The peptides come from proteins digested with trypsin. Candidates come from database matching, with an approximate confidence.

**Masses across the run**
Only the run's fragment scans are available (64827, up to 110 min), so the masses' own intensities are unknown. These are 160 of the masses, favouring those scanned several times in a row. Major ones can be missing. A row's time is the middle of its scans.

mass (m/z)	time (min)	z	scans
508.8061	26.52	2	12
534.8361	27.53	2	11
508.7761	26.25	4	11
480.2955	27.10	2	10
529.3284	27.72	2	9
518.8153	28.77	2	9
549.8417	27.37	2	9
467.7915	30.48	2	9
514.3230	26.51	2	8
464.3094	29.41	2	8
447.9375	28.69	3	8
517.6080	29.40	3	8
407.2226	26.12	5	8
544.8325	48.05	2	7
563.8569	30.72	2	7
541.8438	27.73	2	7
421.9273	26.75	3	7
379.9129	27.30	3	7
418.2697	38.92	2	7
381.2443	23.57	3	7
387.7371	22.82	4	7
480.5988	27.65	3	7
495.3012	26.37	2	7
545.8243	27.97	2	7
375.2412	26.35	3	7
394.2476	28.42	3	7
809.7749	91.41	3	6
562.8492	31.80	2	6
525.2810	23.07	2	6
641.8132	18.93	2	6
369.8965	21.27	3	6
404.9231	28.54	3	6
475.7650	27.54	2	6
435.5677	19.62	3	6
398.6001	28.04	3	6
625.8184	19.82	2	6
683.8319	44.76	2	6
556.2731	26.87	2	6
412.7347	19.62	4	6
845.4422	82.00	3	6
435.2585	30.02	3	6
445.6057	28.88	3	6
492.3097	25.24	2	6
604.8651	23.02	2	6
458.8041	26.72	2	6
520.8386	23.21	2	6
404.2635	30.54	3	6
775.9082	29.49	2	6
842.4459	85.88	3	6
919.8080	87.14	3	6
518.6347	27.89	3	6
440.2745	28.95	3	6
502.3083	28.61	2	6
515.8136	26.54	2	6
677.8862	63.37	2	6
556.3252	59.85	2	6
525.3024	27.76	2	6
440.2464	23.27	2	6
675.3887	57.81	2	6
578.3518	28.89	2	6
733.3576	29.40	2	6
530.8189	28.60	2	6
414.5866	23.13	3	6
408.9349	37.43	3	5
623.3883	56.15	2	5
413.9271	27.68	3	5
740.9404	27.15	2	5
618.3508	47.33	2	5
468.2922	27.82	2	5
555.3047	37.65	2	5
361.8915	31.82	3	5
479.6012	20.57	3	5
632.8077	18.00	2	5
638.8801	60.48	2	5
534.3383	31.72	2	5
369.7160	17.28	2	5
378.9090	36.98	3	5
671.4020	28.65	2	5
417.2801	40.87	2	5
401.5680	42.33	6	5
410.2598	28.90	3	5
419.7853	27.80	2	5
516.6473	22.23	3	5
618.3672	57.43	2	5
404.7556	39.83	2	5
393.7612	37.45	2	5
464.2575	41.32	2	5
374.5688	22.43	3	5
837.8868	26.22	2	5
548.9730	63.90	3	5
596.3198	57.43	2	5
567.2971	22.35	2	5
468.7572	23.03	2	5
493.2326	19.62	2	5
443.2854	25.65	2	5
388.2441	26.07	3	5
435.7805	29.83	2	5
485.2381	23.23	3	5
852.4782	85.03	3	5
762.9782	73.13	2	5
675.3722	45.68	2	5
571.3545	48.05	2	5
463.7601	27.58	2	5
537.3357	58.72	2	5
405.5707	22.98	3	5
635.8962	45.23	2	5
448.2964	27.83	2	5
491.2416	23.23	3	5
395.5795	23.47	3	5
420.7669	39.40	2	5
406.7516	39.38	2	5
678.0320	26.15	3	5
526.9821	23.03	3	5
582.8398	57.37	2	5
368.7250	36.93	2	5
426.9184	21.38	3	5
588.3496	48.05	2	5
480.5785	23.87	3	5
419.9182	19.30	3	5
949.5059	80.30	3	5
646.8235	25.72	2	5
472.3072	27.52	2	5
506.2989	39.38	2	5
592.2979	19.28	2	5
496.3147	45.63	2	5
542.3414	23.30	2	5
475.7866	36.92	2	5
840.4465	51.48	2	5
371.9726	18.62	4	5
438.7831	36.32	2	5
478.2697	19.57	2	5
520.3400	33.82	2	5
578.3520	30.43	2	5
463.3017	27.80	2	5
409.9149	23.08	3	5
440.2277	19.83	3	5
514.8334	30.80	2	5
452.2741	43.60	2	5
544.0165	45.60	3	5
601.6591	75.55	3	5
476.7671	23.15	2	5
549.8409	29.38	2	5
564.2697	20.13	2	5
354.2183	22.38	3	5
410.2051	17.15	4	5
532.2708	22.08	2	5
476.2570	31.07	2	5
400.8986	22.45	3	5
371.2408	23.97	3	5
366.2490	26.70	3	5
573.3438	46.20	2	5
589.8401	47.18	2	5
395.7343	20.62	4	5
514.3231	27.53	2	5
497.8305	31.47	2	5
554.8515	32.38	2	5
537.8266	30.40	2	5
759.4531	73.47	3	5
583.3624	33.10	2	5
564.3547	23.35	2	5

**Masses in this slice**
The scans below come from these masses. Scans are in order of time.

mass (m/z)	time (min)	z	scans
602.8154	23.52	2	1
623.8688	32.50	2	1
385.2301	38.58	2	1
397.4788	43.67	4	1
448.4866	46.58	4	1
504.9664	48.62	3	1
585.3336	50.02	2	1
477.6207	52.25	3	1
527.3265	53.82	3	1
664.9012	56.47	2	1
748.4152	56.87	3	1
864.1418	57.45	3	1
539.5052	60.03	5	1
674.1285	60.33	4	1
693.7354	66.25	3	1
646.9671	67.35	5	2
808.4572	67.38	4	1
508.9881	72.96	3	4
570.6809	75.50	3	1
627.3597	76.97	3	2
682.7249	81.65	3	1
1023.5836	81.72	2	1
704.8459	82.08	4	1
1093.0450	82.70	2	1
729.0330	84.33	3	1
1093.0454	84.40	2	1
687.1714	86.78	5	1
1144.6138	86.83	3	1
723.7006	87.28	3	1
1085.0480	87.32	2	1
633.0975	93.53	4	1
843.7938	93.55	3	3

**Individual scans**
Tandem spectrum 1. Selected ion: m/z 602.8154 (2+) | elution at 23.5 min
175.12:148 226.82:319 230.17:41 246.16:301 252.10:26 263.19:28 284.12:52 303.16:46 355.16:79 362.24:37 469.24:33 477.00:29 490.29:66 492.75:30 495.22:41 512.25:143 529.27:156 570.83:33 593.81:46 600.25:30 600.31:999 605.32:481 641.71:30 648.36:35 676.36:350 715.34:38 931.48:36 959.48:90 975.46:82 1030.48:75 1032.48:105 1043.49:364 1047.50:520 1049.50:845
Fragment matches:
y1 +R	175.12
y2 +A	246.16
y5 +PGE	529.27
y6 +A	600.31
y7 +D	715.34
b1 +[TMTpro]-G	362.24
b2 +Q	490.29
b3 +D	605.32
b4 +A	676.36
b7 +PGE	959.48
y5-NH3	512.25
a4	648.36
a7	931.48
p-H2O²⁺	593.81
internal DAP	284.12
internal APGE	355.16
Possible identities:
1) [TMTpro]-GQDAPGEAR - firm, 99%

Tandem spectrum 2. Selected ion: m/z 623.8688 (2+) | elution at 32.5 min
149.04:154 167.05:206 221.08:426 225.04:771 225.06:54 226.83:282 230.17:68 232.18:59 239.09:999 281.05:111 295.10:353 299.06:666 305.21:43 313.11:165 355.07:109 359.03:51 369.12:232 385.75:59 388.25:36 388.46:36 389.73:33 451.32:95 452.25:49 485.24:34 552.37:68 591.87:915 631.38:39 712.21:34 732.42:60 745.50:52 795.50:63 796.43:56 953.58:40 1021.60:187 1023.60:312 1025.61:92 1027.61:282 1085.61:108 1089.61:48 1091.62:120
Fragment matches: none made
Possible identities: no reliable match

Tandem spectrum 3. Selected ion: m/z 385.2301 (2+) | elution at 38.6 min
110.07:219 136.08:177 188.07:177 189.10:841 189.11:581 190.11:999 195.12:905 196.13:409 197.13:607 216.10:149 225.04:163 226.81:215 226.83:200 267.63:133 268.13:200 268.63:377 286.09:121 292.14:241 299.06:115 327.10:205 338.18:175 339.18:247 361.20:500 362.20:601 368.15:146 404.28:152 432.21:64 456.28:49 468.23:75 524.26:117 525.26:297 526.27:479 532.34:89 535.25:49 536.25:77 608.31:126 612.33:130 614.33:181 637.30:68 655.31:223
Fragment matches: none made
Possible identities: no reliable match

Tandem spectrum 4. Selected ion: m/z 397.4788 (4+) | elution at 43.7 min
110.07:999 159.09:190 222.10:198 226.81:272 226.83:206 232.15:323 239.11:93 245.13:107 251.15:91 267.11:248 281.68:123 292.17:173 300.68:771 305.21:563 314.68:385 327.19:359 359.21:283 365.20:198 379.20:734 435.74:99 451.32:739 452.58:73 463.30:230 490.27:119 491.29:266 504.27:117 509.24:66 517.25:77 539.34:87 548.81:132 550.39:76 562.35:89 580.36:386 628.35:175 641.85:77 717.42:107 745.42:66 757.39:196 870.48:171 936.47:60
Fragment matches:
y1 +K[TMTpro]	451.32
y2 +E	580.36
y3 +H	717.42
y3²⁺	359.21
y6²⁺ +HEL	548.81
b1 +[TMTpro]-W	491.29
b2 +H	628.35
b2²⁺	314.68
b3 +E	757.39
b3²⁺	379.20
b4 +L	870.48
b4²⁺	435.74
b5²⁺ +H	504.27
y2-H2O	562.35
y2-H2O²⁺	281.68
a1	463.30
internal HE-CO	239.11
internal LH	251.15
internal HE	267.11
internal ELHE	509.24
internal HELH	517.25
imm. H	110.07
imm. W	159.09
whole tag	305.21
Possible identities:
1) [TMTpro]-WHELHEK[TMTpro] - firm, 99%

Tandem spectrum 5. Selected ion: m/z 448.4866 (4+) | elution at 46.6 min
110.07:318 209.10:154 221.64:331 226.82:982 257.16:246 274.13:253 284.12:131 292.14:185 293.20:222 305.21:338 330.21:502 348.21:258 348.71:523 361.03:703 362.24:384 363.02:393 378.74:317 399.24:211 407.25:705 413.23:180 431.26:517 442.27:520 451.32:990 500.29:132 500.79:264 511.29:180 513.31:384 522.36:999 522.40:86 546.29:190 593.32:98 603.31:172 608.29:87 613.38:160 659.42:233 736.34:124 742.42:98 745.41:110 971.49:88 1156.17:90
Fragment matches: none made
Possible identities: no reliable match

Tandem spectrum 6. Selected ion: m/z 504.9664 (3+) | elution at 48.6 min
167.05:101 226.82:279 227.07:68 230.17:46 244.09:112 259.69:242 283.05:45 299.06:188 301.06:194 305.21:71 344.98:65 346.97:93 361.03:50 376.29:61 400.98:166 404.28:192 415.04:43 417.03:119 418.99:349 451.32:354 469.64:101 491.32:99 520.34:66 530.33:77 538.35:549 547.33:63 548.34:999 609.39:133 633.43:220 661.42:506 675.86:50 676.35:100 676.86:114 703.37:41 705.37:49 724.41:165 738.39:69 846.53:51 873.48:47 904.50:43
Fragment matches:
y1 +K[TMTpro]	451.32
y2 +S	538.35
y3 +A	609.39
y4 +D	724.41
b1 +[TMTpro]-V	404.28
b2 +S	491.32
b3 +G	548.34
b4 +I	661.42
b6 +QD	904.50
b3-H2O	530.33
a1	376.29
a3	520.34
a4	633.43
internal QD	244.09
whole tag	305.21
Possible identities:
1) [TMTpro]-VSGIQDASK[TMTpro] - firm, 99%

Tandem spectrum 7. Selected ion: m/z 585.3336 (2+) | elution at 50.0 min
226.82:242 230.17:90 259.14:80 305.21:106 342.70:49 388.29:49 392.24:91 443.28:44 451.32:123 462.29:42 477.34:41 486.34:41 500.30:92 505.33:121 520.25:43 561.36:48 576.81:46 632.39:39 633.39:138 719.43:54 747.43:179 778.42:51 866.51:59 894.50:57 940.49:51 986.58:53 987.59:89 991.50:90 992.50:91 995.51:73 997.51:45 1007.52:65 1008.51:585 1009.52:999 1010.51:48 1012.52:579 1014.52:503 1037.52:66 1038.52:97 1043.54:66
Fragment matches:
y6	778.42
b1 +[TMTpro]-S	392.24
b2 +L	505.33
b3 +Q	633.39
b4 +N	747.43
b5 +F	894.50
y2-NH3	259.14
y4-NH3	520.25
a2	477.34
a5	866.51
p-NH3²⁺	576.81
whole tag	305.21
Possible identities:
1) [TMTpro]-SLQNFTR - firm, 98%

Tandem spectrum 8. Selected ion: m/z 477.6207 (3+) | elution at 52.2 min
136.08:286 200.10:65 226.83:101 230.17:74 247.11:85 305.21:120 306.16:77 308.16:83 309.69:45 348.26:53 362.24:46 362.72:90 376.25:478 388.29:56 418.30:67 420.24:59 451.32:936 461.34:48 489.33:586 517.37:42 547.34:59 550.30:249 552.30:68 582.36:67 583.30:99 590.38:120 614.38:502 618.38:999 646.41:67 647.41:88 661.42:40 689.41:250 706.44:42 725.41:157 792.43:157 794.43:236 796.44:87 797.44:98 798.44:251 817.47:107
Fragment matches:
y1 +K[TMTpro]	451.32
y2 +Y	614.38
b1 +[TMTpro]-A	376.25
b2 +L	489.33
b3 +E	618.38
b4 +A	689.41
b5 +Q	817.47
y3-NH3	725.41
a1	348.26
a2	461.34
a3	590.38
a4	661.42
internal AQ	200.10
imm. Y	136.08
whole tag	305.21
Possible identities:
1) [TMTpro]-ALEAQYK[TMTpro] - firm, 99%

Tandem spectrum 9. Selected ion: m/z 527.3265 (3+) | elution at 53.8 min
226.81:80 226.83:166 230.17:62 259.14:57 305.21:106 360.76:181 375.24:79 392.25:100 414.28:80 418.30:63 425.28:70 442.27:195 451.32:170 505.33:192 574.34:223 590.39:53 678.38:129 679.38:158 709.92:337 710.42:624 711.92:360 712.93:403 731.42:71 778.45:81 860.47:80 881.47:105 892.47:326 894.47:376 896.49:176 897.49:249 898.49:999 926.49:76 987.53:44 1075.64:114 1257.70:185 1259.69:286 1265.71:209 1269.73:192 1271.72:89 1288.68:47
Fragment matches:
y1 +K[TMTpro]	451.32
y3²⁺ +LR	360.76
y4²⁺ +E	425.28
y6 +PE	1075.64
b1 +[TMTpro]-S	392.25
b2 +I	505.33
b4 +PE	731.42
b5 +E	860.47
y2-NH3	590.39
whole tag	305.21
Possible identities:
1) [TMTpro]-SIPEELRK[TMTpro] - fair, 70%
2) [TMTpro]-SIPEEIRK[TMTpro] - speculative, 10%
3) anything else - speculative, 20%
Leucine and isoleucine cannot be told apart here.

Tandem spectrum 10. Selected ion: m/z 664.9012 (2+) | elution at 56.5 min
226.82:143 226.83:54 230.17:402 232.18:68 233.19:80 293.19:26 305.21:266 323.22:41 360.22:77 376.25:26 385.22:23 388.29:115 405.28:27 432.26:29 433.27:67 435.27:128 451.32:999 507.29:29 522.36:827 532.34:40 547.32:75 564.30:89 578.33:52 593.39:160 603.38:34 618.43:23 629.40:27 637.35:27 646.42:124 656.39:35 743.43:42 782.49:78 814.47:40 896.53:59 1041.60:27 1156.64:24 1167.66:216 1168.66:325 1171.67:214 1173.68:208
Fragment matches:
y7	782.49
y8 +N	896.53
b1 +[TMTpro]-Q	433.27
b2 +N	547.32
b4 +PV	743.43
b5 +A	814.47
b7 +IN	1041.60
y3-NH3	385.22
a1	405.28
p-NH3²⁺	656.39
whole tag	305.21
Possible identities:
1) [TMTpro]-QNPVAINLR - good, 85%
2) anything else - speculative, 15%

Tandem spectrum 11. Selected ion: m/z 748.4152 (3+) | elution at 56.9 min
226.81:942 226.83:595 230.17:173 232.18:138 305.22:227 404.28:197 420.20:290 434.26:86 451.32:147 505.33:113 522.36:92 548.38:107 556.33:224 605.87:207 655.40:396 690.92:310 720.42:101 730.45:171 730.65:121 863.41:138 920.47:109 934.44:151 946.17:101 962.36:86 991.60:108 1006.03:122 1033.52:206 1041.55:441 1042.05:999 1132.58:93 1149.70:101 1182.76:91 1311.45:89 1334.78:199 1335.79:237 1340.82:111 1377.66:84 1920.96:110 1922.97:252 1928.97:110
Fragment matches:
y3 +MNR	420.20
y7	863.41
y8 +A	934.44
y9 +V	1033.52
y10 +V	1132.58
b1 +[TMTpro]-E	434.26
b5²⁺	556.33
b6²⁺ +V	605.87
b7²⁺ +V	655.40
b8²⁺ +A	690.92
whole tag	305.22
Possible identities:
1) [TMTpro]-EK[TMTpro]GSTVVAITNDMNR - firm, 99%

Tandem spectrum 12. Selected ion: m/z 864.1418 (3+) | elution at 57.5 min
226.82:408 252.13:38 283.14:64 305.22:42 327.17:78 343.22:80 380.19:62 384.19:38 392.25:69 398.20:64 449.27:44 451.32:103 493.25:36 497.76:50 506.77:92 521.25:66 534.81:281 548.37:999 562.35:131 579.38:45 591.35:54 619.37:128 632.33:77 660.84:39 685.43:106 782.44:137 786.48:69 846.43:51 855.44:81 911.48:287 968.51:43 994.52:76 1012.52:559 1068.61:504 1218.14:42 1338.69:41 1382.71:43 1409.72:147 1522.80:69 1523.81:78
Fragment matches:
y1 +K[TMTpro]	451.32
y2 +P	548.37
y3 +H	685.43
y3²⁺	343.22
y4 +T	786.48
y7 +PNA	1068.61
y7²⁺	534.81
y8²⁺ +I	591.35
b1 +[TMTpro]-S	392.25
b2 +G	449.27
b3 +I	562.35
b4 +G	619.37
b5 +Y	782.44
b6 +E	911.48
b7 +T	1012.52
b11	1338.69
b12 +A	1409.72
b13 +I	1522.80
b7-H2O	994.52
internal PNA	283.14
internal PTAG	327.17
internal PNAT	384.19
internal PTAGA	398.20
internal PNATH	521.25
whole tag	305.22
b13+i	1523.81
Possible identities:
1) [TMTpro]-SGIGYETPTAGAIPNATHPK[TMTpro] - firm, 99%

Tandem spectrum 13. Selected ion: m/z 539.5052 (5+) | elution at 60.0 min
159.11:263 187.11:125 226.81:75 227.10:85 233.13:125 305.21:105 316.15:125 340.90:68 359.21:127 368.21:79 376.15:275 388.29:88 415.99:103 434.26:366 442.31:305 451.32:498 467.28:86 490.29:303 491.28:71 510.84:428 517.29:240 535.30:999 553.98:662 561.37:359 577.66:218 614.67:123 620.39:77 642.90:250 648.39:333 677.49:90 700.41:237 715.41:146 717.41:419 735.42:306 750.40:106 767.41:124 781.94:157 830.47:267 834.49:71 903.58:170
Fragment matches:
y1 +K[TMTpro]	451.32
y2²⁺ +K[TMTpro]	442.31
y3²⁺ +H	510.84
y3³⁺	340.90
y4²⁺ +T	561.37
y5²⁺ +Y	642.90
y6²⁺ +D	700.41
y6³⁺	467.28
y7²⁺ +Y	781.94
y8²⁺ +P	830.47
y8³⁺	553.98
y9³⁺ +A	577.66
b1 +[TMTpro]-E	434.26
b2 +T	535.30
b3 +I	648.39
b4 +S	735.42
b5 +V	834.49
b2-H2O	517.29
b4-H2O	717.41
a3	620.39
internal SV-CO	159.11
internal SV	187.11
internal SVE	316.15
internal PYD	376.15
whole tag	305.21
Possible identities:
1) [TMTpro]-ETISVEAPYDYTHK[TMTpro]K[TMTpro] - firm, 99%

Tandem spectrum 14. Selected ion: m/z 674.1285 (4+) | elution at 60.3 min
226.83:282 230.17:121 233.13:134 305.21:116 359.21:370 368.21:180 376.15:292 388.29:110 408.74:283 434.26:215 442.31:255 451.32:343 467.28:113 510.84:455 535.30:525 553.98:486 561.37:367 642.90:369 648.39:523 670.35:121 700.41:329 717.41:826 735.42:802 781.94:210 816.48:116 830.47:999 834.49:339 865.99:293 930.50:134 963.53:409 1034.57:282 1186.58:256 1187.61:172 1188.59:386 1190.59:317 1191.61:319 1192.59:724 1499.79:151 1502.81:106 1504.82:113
Same neutral mass as scan 13, at another charge and at about the same time. Shared peaks include that scan's y3²⁺, y4²⁺, y5²⁺, y6²⁺, y6³⁺, y7²⁺, y8²⁺ and y8³⁺.
Fragment matches:
y1 +K[TMTpro]	451.32
y2²⁺ +K[TMTpro]	442.31
y3²⁺ +H	510.84
y4²⁺ +T	561.37
y5²⁺ +Y	642.90
y6²⁺ +D	700.41
y6³⁺	467.28
y7²⁺ +Y	781.94
y8²⁺ +P	830.47
y8³⁺	553.98
y9²⁺ +A	865.99
y10²⁺ +E	930.50
b1 +[TMTpro]-E	434.26
b2 +T	535.30
b3 +I	648.39
b4 +S	735.42
b5 +V	834.49
b6 +E	963.53
b7 +A	1034.57
b4-H2O	717.41
b5-H2O	816.48
internal PYD	376.15
whole tag	305.21
Possible identities:
1) [TMTpro]-ETISVEAPYDYTHK[TMTpro]K[TMTpro] - firm, 99%

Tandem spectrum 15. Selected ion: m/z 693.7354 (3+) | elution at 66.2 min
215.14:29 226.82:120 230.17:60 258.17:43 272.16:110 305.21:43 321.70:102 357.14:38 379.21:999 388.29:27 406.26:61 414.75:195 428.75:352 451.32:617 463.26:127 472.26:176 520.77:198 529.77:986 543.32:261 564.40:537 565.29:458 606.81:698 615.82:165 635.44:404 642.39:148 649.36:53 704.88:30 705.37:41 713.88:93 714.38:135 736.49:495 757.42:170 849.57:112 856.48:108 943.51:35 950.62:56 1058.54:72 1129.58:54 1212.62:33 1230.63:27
Fragment matches:
y1 +K[TMTpro]	451.32
y2 +L	564.40
y3 +A	635.44
y4 +T	736.49
y5 +L	849.57
y6 +T	950.62
b1 +[TMTpro]-T	406.26
b2 +H	543.32
b2²⁺	272.16
b3 +V	642.39
b3²⁺	321.70
b4 +D	757.42
b4²⁺	379.21
b5 +V	856.48
b5²⁺	428.75
b6 +S	943.51
b6²⁺	472.26
b7 +D	1058.54
b7²⁺	529.77
b8 +A	1129.58
b8²⁺	565.29
b9 +T	1230.63
b9²⁺	615.82
b6-H2O²⁺	463.26
b7-H2O²⁺	520.77
b9-H2O	1212.62
b9-H2O²⁺	606.81
b11-H2O²⁺	713.88
internal TL	215.14
whole tag	305.21
b11-H2O²⁺+i	714.38
Possible identities:
1) [TMTpro]-THVDVSDATLTALK[TMTpro] - firm, 99%

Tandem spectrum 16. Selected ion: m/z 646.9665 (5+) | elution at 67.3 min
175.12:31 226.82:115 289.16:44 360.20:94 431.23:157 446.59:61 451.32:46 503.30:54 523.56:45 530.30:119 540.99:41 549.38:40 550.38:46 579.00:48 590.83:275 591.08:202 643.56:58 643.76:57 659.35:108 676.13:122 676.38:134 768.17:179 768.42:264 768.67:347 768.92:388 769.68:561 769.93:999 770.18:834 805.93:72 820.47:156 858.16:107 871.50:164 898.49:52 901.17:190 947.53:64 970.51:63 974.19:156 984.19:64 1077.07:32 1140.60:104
Fragment matches:
y1 +R	175.12
y3 +GG	289.16
y4 +A	360.20
y5 +A	431.23
y6 +V	530.30
y7 +E	659.35
y9 +VI	871.50
y12 +PGD	1140.60
y16²⁺	805.93
y19²⁺ +VAI	947.53
b6³⁺	446.59
b8³⁺ +VA	503.30
b9³⁺ +I	540.99
b10³⁺ +N	579.00
b17³⁺	820.47
b18³⁺ +I	858.16
b19³⁺ +E	901.17
p-NH3⁵⁺	643.56
p-NH3⁵⁺+i	643.76
Possible identities:
1) [TMTpro]-K[TMTpro]GEREEVAINSLRPGDVIEVAAGGR - firm, 99%

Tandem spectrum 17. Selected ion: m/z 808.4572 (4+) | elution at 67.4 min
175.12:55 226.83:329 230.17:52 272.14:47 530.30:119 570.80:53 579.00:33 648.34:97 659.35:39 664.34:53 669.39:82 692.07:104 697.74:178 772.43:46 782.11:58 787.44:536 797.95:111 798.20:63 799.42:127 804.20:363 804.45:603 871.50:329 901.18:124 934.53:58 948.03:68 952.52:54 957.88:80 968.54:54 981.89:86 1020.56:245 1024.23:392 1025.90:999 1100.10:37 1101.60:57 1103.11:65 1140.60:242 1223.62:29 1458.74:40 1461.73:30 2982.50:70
The same neutral mass as scan 16, at another charge and at about the same time. The peaks in common include that scan's b10³⁺, b19³⁺, y1, y6, y7, y9 and y12.
Fragment matches:
y1 +R	175.12
y6	530.30
y7 +E	659.35
y8 +I	772.43
y9 +V	871.50
y12 +PGD	1140.60
y12²⁺	570.80
b6²⁺	669.39
b10³⁺	579.00
b13³⁺ +SLR	697.74
b16³⁺ +PGD	787.44
b19³⁺ +VIE	901.18
b21³⁺ +VA	957.88
y3-NH3	272.14
p-NH3⁴⁺	804.20
p-NH3⁴⁺+i	804.45
Possible identities:
1) [TMTpro]-K[TMTpro]GEREEVAINSLRPGDVIEVAAGGR - good, 90%

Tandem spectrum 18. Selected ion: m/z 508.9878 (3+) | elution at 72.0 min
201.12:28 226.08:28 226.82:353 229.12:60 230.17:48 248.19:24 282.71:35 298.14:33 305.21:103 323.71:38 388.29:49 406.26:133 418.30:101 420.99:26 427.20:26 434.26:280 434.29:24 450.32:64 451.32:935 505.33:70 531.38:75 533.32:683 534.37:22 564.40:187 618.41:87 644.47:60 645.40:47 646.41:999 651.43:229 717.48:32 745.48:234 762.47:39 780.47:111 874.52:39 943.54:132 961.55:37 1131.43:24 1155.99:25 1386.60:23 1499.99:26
Fragment matches:
y1 +K[TMTpro]	451.32
y2 +L	564.40
y2²⁺	282.71
y3 +S	651.43
y4 +E	780.47
b1 +[TMTpro]-E	434.26
b2 +V	533.32
b3 +L	646.41
b4 +V	745.48
b5 +E	874.52
b6 +S	961.55
y1-NH3	434.29
y4-H2O	762.47
b6-H2O	943.54
a1	406.26
a2	505.33
a3	618.41
a4	717.48
internal SL	201.12
internal VE	229.12
whole tag	305.21
Possible identities:
1) [TMTpro]-EVLVESLK[TMTpro] - firm, 99%

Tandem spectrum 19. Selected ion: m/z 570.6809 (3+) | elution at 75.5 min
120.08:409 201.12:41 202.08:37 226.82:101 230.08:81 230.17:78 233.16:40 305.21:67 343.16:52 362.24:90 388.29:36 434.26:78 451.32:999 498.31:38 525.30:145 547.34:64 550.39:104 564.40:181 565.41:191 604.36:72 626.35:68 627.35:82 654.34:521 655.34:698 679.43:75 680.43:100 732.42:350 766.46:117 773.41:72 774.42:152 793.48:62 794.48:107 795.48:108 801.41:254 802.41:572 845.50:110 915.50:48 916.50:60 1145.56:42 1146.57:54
Fragment matches:
y1 +K[TMTpro]	451.32
y2 +V	550.39
y4 +TD	766.46
b1 +[TMTpro]-E	434.26
b2 +L	547.34
b3 +G	604.36
b4 +Q	732.42
b5 +L	845.50
whole tag	305.21
Possible identities:
1) [TMTpro]-ELGQLVTDVK[TMTpro] - firm, 99%
Likely also present: [TMTpro]-GYEFINDIK[TMTpro], 3+, precursor 569.66. Ions: b2 525.30, y2 564.40, b3 654.34, y3 679.43, y4 793.48, b4 801.41

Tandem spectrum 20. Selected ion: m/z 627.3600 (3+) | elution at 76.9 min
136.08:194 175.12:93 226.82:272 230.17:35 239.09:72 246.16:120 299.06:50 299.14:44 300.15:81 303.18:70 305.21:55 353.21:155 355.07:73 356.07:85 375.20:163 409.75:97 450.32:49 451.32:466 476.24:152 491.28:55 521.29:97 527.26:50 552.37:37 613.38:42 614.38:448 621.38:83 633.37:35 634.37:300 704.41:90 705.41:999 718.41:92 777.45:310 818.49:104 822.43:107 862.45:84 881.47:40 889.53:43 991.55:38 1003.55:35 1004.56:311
Fragment matches:
y1 +K[TMTpro]	451.32
y2 +Y	614.38
y3 +Y	777.45
y5 +DV	991.55
b2 +[TMTpro]-SE	521.29
b3 +L	634.37
b4 +A	705.41
b5 +I	818.49
b6 +A	889.53
b7 +D	1004.56
internal IAD	300.15
imm. Y	136.08
whole tag	305.21
Possible identities:
1) [TMTpro]-SELAIADVYYK[TMTpro] - firm, 99%

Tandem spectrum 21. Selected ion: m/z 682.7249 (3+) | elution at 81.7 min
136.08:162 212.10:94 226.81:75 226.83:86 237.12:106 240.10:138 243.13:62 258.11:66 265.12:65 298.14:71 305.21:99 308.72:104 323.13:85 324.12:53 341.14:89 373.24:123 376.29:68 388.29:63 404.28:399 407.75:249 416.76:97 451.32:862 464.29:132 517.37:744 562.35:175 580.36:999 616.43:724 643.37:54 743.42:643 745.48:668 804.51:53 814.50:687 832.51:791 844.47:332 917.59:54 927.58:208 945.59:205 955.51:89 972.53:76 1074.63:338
Fragment matches:
y1 +K[TMTpro]	451.32
y2 +E	580.36
y3 +Y	743.42
y4 +T	844.47
y5 +Q	972.53
b1 +[TMTpro]-V	404.28
b2 +L	517.37
b3 +V	616.43
b4 +E	745.48
b5 +S	832.51
b6 +L	945.59
b7 +E	1074.63
y2-H2O	562.35
y5-NH3	955.51
b5-H2O	814.50
b6-H2O	927.58
a1	376.29
a5	804.51
a6	917.59
internal TY-CO	237.12
internal EQ-H2O	240.10
internal LE	243.13
internal EQ	258.11
internal TY	265.12
imm. Y	136.08
whole tag	305.21
Possible identities:
1) [TMTpro]-VLVESLEQTYEK[TMTpro] - firm, 99%

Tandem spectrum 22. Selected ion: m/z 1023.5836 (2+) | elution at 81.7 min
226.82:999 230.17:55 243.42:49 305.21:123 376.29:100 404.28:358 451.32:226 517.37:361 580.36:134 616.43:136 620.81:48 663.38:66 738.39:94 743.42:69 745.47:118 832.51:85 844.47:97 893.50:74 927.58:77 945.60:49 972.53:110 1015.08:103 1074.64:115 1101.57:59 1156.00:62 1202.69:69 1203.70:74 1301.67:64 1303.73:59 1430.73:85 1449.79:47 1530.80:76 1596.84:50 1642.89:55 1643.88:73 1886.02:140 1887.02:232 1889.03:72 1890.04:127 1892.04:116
The same neutral mass as scan 21, in a different charge state and at about the same time. Recurring here: that scan's b5, b6, b7, y1, y2, y3, y4 and y5.
Fragment matches:
y1 +K[TMTpro]	451.32
y2 +E	580.36
y3 +Y	743.42
y4 +T	844.47
y5 +Q	972.53
y6 +E	1101.57
y9 +ESL	1430.73
y11 +LV	1642.89
b1 +[TMTpro]-V	404.28
b2 +L	517.37
b3 +V	616.43
b4 +E	745.47
b5 +S	832.51
b6 +L	945.60
b7 +E	1074.64
b8 +Q	1202.69
b9 +T	1303.73
b6-H2O	927.58
b10-NH3	1449.79
a1	376.29
whole tag	305.21
b8+i	1203.70
Possible identities:
1) [TMTpro]-VLVESLEQTYEK[TMTpro] - firm, 99%

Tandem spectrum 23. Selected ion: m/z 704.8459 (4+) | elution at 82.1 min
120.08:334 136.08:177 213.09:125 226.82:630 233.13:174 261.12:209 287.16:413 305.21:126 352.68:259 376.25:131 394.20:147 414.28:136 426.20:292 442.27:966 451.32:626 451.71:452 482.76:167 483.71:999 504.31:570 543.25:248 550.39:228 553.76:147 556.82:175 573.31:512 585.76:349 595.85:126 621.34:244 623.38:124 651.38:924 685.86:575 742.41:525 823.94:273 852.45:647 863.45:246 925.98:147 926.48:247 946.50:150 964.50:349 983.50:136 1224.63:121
Fragment matches:
y7²⁺	556.82
y8²⁺ +E	621.34
y9²⁺ +E	685.86
y10²⁺ +L	742.41
y11²⁺ +Y	823.94
y12²⁺ +G	852.45
y13²⁺ +F	925.98
y14²⁺ +D	983.50
b1 +[TMTpro]-H	442.27
b2 +M	573.31
b2²⁺	287.16
b3²⁺ +M	352.68
b4²⁺ +M[Oxidation]	426.20
b5²⁺ +D	483.71
b7²⁺ +FG	585.76
a1	414.28
imm. F	120.08
imm. Y	136.08
whole tag	305.21
y13²⁺+i	926.48
Possible identities:
1) [TMTpro]-HMMM[Oxidation]DFGYLEETFEAGK[TMTpro]R - good, 90%
2) [TMTpro]-HMM[Oxidation]MDFGYLEETFEAGK[TMTpro]R - speculative, 5%
Positional isomers that this scan does not fully resolve.

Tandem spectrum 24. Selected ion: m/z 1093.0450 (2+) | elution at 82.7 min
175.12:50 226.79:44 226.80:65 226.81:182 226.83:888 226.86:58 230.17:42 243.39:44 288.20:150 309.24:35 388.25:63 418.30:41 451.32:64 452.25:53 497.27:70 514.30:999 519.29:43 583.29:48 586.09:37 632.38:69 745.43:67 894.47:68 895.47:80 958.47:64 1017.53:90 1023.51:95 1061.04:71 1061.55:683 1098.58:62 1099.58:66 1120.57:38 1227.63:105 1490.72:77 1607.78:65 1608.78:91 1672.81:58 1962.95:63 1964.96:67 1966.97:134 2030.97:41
Fragment matches:
y1 +R	175.12
y2 +L	288.20
y4 +PE	514.30
y10	1098.58
y11 +E	1227.63
b1 +[TMTpro]-M[Oxidation]	452.25
b2 +M	583.29
b5 +LFD	958.47
y4-NH3	497.27
b2-CH4SO	519.29
b3-CH4SO	632.38
b6-CH4SO	1023.51
b7-CH4SO	1120.57
p-CH4SO²⁺	1061.04
y10+i	1099.58
Possible identities:
1) [TMTpro]-M[Oxidation]MLFDEPTSALDPELR - good, 90%

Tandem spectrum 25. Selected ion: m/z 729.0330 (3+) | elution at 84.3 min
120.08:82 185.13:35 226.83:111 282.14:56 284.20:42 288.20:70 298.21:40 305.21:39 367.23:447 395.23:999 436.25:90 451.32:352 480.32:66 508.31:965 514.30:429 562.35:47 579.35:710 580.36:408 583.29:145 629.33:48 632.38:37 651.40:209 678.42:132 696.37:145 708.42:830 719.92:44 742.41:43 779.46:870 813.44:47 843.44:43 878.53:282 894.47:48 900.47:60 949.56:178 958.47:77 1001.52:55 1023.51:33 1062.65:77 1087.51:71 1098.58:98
Same neutral mass as scan 24, in a different charge state, but 2 min later. A modification may sit on another residue here, which would move the fragments between the two sites. Recurring here: that scan's b2, b5, y2, y4 and y10.
Fragment matches:
y2 +LR	288.20
y4 +PE	514.30
y5 +D	629.33
y6 +L	742.41
y7 +A	813.44
y8 +S	900.47
y9 +T	1001.52
y10 +P	1098.58
b1 +[TMTpro]-M	436.25
b2 +M[Oxidation]	583.29
b3 +L	696.37
b4 +F	843.44
b5 +D	958.47
b6 +E	1087.51
b3-CH4SO	632.38
b5-CH4SO	894.47
b6-CH4SO	1023.51
imm. F	120.08
whole tag	305.21
Possible identities:
1) [TMTpro]-MM[Oxidation]LFDEPTSALDPELR - good, 95%
2) [TMTpro]-M[Oxidation]MLFDEPTSALDPELR - speculative, 5%
Positional isomers that this scan does not fully resolve.

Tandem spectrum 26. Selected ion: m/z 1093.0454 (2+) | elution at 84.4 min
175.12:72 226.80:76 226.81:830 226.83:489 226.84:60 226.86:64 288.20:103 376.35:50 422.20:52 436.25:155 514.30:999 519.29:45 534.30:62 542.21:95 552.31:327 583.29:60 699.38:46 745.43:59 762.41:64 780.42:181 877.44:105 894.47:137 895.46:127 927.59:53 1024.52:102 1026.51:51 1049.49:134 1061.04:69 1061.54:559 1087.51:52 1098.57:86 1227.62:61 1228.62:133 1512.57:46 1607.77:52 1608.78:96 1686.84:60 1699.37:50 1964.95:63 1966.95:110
The same precursor as scan 24, but 2 min later. A modification may sit on another residue here, which would move the fragments between the two sites. Recurring here: scan 24's b2, y1, y2, y4, y10 and y11.
Fragment matches:
y1 +R	175.12
y2 +L	288.20
y4 +PE	514.30
y10	1098.57
y11 +E	1227.62
b1 +[TMTpro]-M	436.25
b2 +M[Oxidation]	583.29
b6	1087.51
b2-CH4SO	519.29
b5-CH4SO	894.47
p-CH4SO²⁺	1061.04
Possible identities:
1) [TMTpro]-MM[Oxidation]LFDEPTSALDPELR - good, 85%
2) anything else - speculative, 15%

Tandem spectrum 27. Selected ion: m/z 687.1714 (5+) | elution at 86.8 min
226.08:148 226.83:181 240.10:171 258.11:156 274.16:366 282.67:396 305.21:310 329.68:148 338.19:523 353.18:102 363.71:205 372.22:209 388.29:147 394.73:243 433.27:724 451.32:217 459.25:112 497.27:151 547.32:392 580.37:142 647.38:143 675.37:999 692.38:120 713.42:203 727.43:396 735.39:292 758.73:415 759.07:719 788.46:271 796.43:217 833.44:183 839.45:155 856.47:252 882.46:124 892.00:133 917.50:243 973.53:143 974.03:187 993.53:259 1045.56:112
Fragment matches:
y1 +K[TMTpro]	451.32
y2 +E	580.37
y3 +F	727.43
y4 +E	856.47
y5 +H	993.53
y5²⁺	497.27
y6²⁺ +K[TMTpro]	713.42
y9²⁺ +DEL	892.00
y10²⁺ +Y	973.53
y13³⁺ +AEQ	758.73
y14³⁺ +L	796.43
b1 +[TMTpro]-Q	433.27
b2 +N	547.32
b3 +Q	675.37
b4 +L	788.46
b5 +E	917.50
b6 +Q	1045.56
y4-NH3	839.45
a3	647.38
internal EQ-H2O	240.10
internal EQ	258.11
whole tag	305.21
y13³⁺+i	759.07
y10²⁺+i	974.03
Possible identities:
1) [TMTpro]-QNQLEQLAEQYDELK[TMTpro]HEFEK[TMTpro] - firm, 99%

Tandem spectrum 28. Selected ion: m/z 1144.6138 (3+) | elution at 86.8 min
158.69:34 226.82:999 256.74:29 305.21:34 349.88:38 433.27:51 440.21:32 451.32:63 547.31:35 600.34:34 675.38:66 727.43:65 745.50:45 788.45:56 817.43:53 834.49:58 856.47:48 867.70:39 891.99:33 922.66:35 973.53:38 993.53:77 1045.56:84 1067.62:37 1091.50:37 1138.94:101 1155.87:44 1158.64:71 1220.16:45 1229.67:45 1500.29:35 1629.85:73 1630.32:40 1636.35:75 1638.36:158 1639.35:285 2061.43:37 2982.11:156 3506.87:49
The same neutral mass as scan 27, in a different charge state and at about the same time. The peaks in common include scan 27's b4, b6, y1, y3, y4, y5, y9²⁺ and y10²⁺.
Fragment matches:
y1 +K[TMTpro]	451.32
y3 +FE	727.43
y4 +E	856.47
y5 +H	993.53
y8²⁺ +ELK[TMTpro]	834.49
y9²⁺ +D	891.99
y10²⁺ +Y	973.53
y19²⁺	1500.29
b1 +[TMTpro]-Q	433.27
b2 +N	547.31
b3 +Q	675.38
b4 +L	788.45
b6 +EQ	1045.56
b7 +L	1158.64
b8 +A	1229.67
b15²⁺	1220.16
p-NH3³⁺	1138.94
whole tag	305.21
Possible identities:
1) [TMTpro]-QNQLEQLAEQYDELK[TMTpro]HEFEK[TMTpro] - firm, 99%

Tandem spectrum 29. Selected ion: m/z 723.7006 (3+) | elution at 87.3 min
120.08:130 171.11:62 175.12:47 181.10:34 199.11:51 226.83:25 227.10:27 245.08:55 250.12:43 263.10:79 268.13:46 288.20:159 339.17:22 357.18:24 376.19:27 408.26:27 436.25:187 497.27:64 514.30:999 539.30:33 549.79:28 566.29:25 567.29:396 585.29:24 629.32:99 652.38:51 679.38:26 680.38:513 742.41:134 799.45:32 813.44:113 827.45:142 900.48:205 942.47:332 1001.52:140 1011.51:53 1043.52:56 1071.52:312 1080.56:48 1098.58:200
Relative to scan 24, this peptide measures about 16.00 Da lighter. Recurring here: scan 24's y1, y2, y4 and y10. Moved by the same mass: scan 24's b1 to 436.25, b2 to 567.29, b5 to 942.47.
Fragment matches:
y1 +R	175.12
y2 +L	288.20
y4 +PE	514.30
y5 +D	629.32
y6 +L	742.41
y7 +A	813.44
y8 +S	900.48
y9 +T	1001.52
y10 +P	1098.58
y10²⁺	549.79
b1 +[TMTpro]-M	436.25
b2 +M	567.29
b3 +L	680.38
b4 +F	827.45
b5 +D	942.47
b6 +E	1071.52
y4-NH3	497.27
y10-H2O	1080.56
a1	408.26
a2	539.30
a3	652.38
a4	799.45
a6	1043.52
internal PT-CO	171.11
internal PT-H2O	181.10
internal PT	199.11
internal EP	227.10
internal DE	245.08
internal FD	263.10
internal PTSA	357.18
internal LFD	376.19
internal PTSALD	585.29
imm. F	120.08
Possible identities:
1) [TMTpro]-MMLFDEPTSALDPELR - firm, 99%

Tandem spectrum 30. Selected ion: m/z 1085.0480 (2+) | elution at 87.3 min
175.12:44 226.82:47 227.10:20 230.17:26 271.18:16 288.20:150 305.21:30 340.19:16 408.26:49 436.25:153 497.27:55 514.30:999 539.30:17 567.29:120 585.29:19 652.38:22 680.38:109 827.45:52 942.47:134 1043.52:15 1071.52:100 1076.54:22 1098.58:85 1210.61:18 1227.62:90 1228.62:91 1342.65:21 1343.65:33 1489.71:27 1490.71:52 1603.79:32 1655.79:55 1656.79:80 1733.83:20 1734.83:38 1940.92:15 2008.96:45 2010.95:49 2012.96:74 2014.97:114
Same neutral mass as scan 29, at another charge and at about the same time. Recurring here: that scan's b3, b4, b5, b6, y1, y2, y4 and y10.
Fragment matches:
y1 +R	175.12
y2 +L	288.20
y4 +PE	514.30
y10	1098.58
y11 +E	1227.62
y12 +D	1342.65
y13 +F	1489.71
y15 +ML	1733.83
b1 +[TMTpro]-M	436.25
b2 +M	567.29
b3 +L	680.38
b4 +F	827.45
b5 +D	942.47
b6 +E	1071.52
b12	1655.79
y2-NH3	271.18
y4-NH3	497.27
b13-H2O	1734.83
a1	408.26
a2	539.30
a3	652.38
a6	1043.52
p-NH3²⁺	1076.54
internal EP	227.10
internal PEL	340.19
internal PTSALD	585.29
whole tag	305.21
y11+i	1228.62
y12+i	1343.65
b12+i	1656.79
Possible identities:
1) [TMTpro]-MMLFDEPTSALDPELR - firm, 99%

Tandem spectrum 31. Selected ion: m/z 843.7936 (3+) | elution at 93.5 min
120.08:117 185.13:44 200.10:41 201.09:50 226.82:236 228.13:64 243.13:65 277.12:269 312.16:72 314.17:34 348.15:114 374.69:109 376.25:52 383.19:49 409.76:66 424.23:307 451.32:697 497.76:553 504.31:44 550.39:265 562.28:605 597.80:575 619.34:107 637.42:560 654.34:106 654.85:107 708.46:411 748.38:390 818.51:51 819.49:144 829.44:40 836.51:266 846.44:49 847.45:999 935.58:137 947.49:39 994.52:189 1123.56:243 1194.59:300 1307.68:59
Fragment matches:
y1 +K[TMTpro]	451.32
y2 +V	550.39
y3 +S	637.42
y4 +A	708.46
y5 +Q	836.51
y6 +V	935.58
b1 +[TMTpro]-A	376.25
b2 +Q	504.31
b3 +D	619.34
b4 +E	748.38
b5 +V	847.45
b6 +F	994.52
b7 +E	1123.56
b8 +A	1194.59
b9 +L	1307.68
y5-H2O	818.51
y5-NH3	819.49
y5-H2O²⁺	409.76
b5-H2O	829.44
internal AL	185.13
internal QA	200.10
internal EA	201.09
internal VQ	228.13
internal LE	243.13
internal FE	277.12
internal EAL	314.17
internal FEA	348.15
imm. F	120.08
Possible identities:
1) [TMTpro]-AQDEVFEALESAVQASVK[TMTpro] - firm, 99%

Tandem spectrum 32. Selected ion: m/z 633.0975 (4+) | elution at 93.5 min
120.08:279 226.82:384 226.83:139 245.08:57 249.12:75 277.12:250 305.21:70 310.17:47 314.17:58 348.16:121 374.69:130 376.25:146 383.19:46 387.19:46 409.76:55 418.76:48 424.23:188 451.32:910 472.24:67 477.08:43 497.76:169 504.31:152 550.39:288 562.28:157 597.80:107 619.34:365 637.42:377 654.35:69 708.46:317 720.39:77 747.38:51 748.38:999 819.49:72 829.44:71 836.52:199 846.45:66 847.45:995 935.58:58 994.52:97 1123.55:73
Same neutral mass as scan 31, at another charge and at about the same time. The peaks in common include scan 31's b6, b7, y1, y2, y3, y4, y5 and y6.
Fragment matches:
y1 +K[TMTpro]	451.32
y2 +V	550.39
y3 +S	637.42
y4 +A	708.46
y5 +Q	836.52
y5²⁺	418.76
y6 +V	935.58
b1 +[TMTpro]-A	376.25
b2 +Q	504.31
b3 +D	619.34
b4 +E	748.38
b5 +V	847.45
b6 +F	994.52
b7 +E	1123.55
y5-NH3	819.49
y5-H2O²⁺	409.76
b5-H2O	829.44
a4	720.39
internal DE	245.08
internal FE-CO	249.12
internal FE	277.12
internal EAL	314.17
internal FEA	348.16
internal ESAV	387.19
imm. F	120.08
whole tag	305.21
Possible identities:
1) [TMTpro]-AQDEVFEALESAVQASVK[TMTpro] - firm, 99%

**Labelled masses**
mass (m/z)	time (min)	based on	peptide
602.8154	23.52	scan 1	[TMTpro]-GQDAPGEAR
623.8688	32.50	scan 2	unlabelled
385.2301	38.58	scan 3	unlabelled
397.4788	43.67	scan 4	[TMTpro]-WHELHEK[TMTpro]
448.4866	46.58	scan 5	unlabelled
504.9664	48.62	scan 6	[TMTpro]-VSGIQDASK[TMTpro]
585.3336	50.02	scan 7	[TMTpro]-SLQNFTR
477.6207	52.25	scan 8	[TMTpro]-ALEAQYK[TMTpro]
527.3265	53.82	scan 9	[TMTpro]-SIPEELRK[TMTpro] (uncertain)
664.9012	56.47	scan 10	[TMTpro]-QNPVAINLR
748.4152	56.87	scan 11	[TMTpro]-EK[TMTpro]GSTVVAITNDMNR
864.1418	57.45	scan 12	[TMTpro]-SGIGYETPTAGAIPNATHPK[TMTpro]
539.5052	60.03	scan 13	[TMTpro]-ETISVEAPYDYTHK[TMTpro]K[TMTpro]
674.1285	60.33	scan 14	[TMTpro]-ETISVEAPYDYTHK[TMTpro]K[TMTpro]
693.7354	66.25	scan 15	[TMTpro]-THVDVSDATLTALK[TMTpro]
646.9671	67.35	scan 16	[TMTpro]-K[TMTpro]GEREEVAINSLRPGDVIEVAAGGR
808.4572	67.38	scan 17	[TMTpro]-K[TMTpro]GEREEVAINSLRPGDVIEVAAGGR
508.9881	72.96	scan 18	[TMTpro]-EVLVESLK[TMTpro]
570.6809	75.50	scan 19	[TMTpro]-ELGQLVTDVK[TMTpro]
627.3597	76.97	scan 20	[TMTpro]-SELAIADVYYK[TMTpro]
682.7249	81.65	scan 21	[TMTpro]-VLVESLEQTYEK[TMTpro]
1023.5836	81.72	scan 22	[TMTpro]-VLVESLEQTYEK[TMTpro]
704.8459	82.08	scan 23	[TMTpro]-HMMM[Oxidation]DFGYLEETFEAGK[TMTpro]R (site uncertain)
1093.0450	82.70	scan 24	[TMTpro]-M[Oxidation]MLFDEPTSALDPELR
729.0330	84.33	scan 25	[TMTpro]-MM[Oxidation]LFDEPTSALDPELR (site uncertain)
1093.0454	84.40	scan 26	[TMTpro]-MM[Oxidation]LFDEPTSALDPELR
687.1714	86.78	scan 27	[TMTpro]-QNQLEQLAEQYDELK[TMTpro]HEFEK[TMTpro]
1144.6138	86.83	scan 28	[TMTpro]-QNQLEQLAEQYDELK[TMTpro]HEFEK[TMTpro]
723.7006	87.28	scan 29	[TMTpro]-MMLFDEPTSALDPELR
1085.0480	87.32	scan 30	[TMTpro]-MMLFDEPTSALDPELR
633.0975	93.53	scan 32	[TMTpro]-AQDEVFEALESAVQASVK[TMTpro]
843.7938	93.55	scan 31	[TMTpro]-AQDEVFEALESAVQASVK[TMTpro]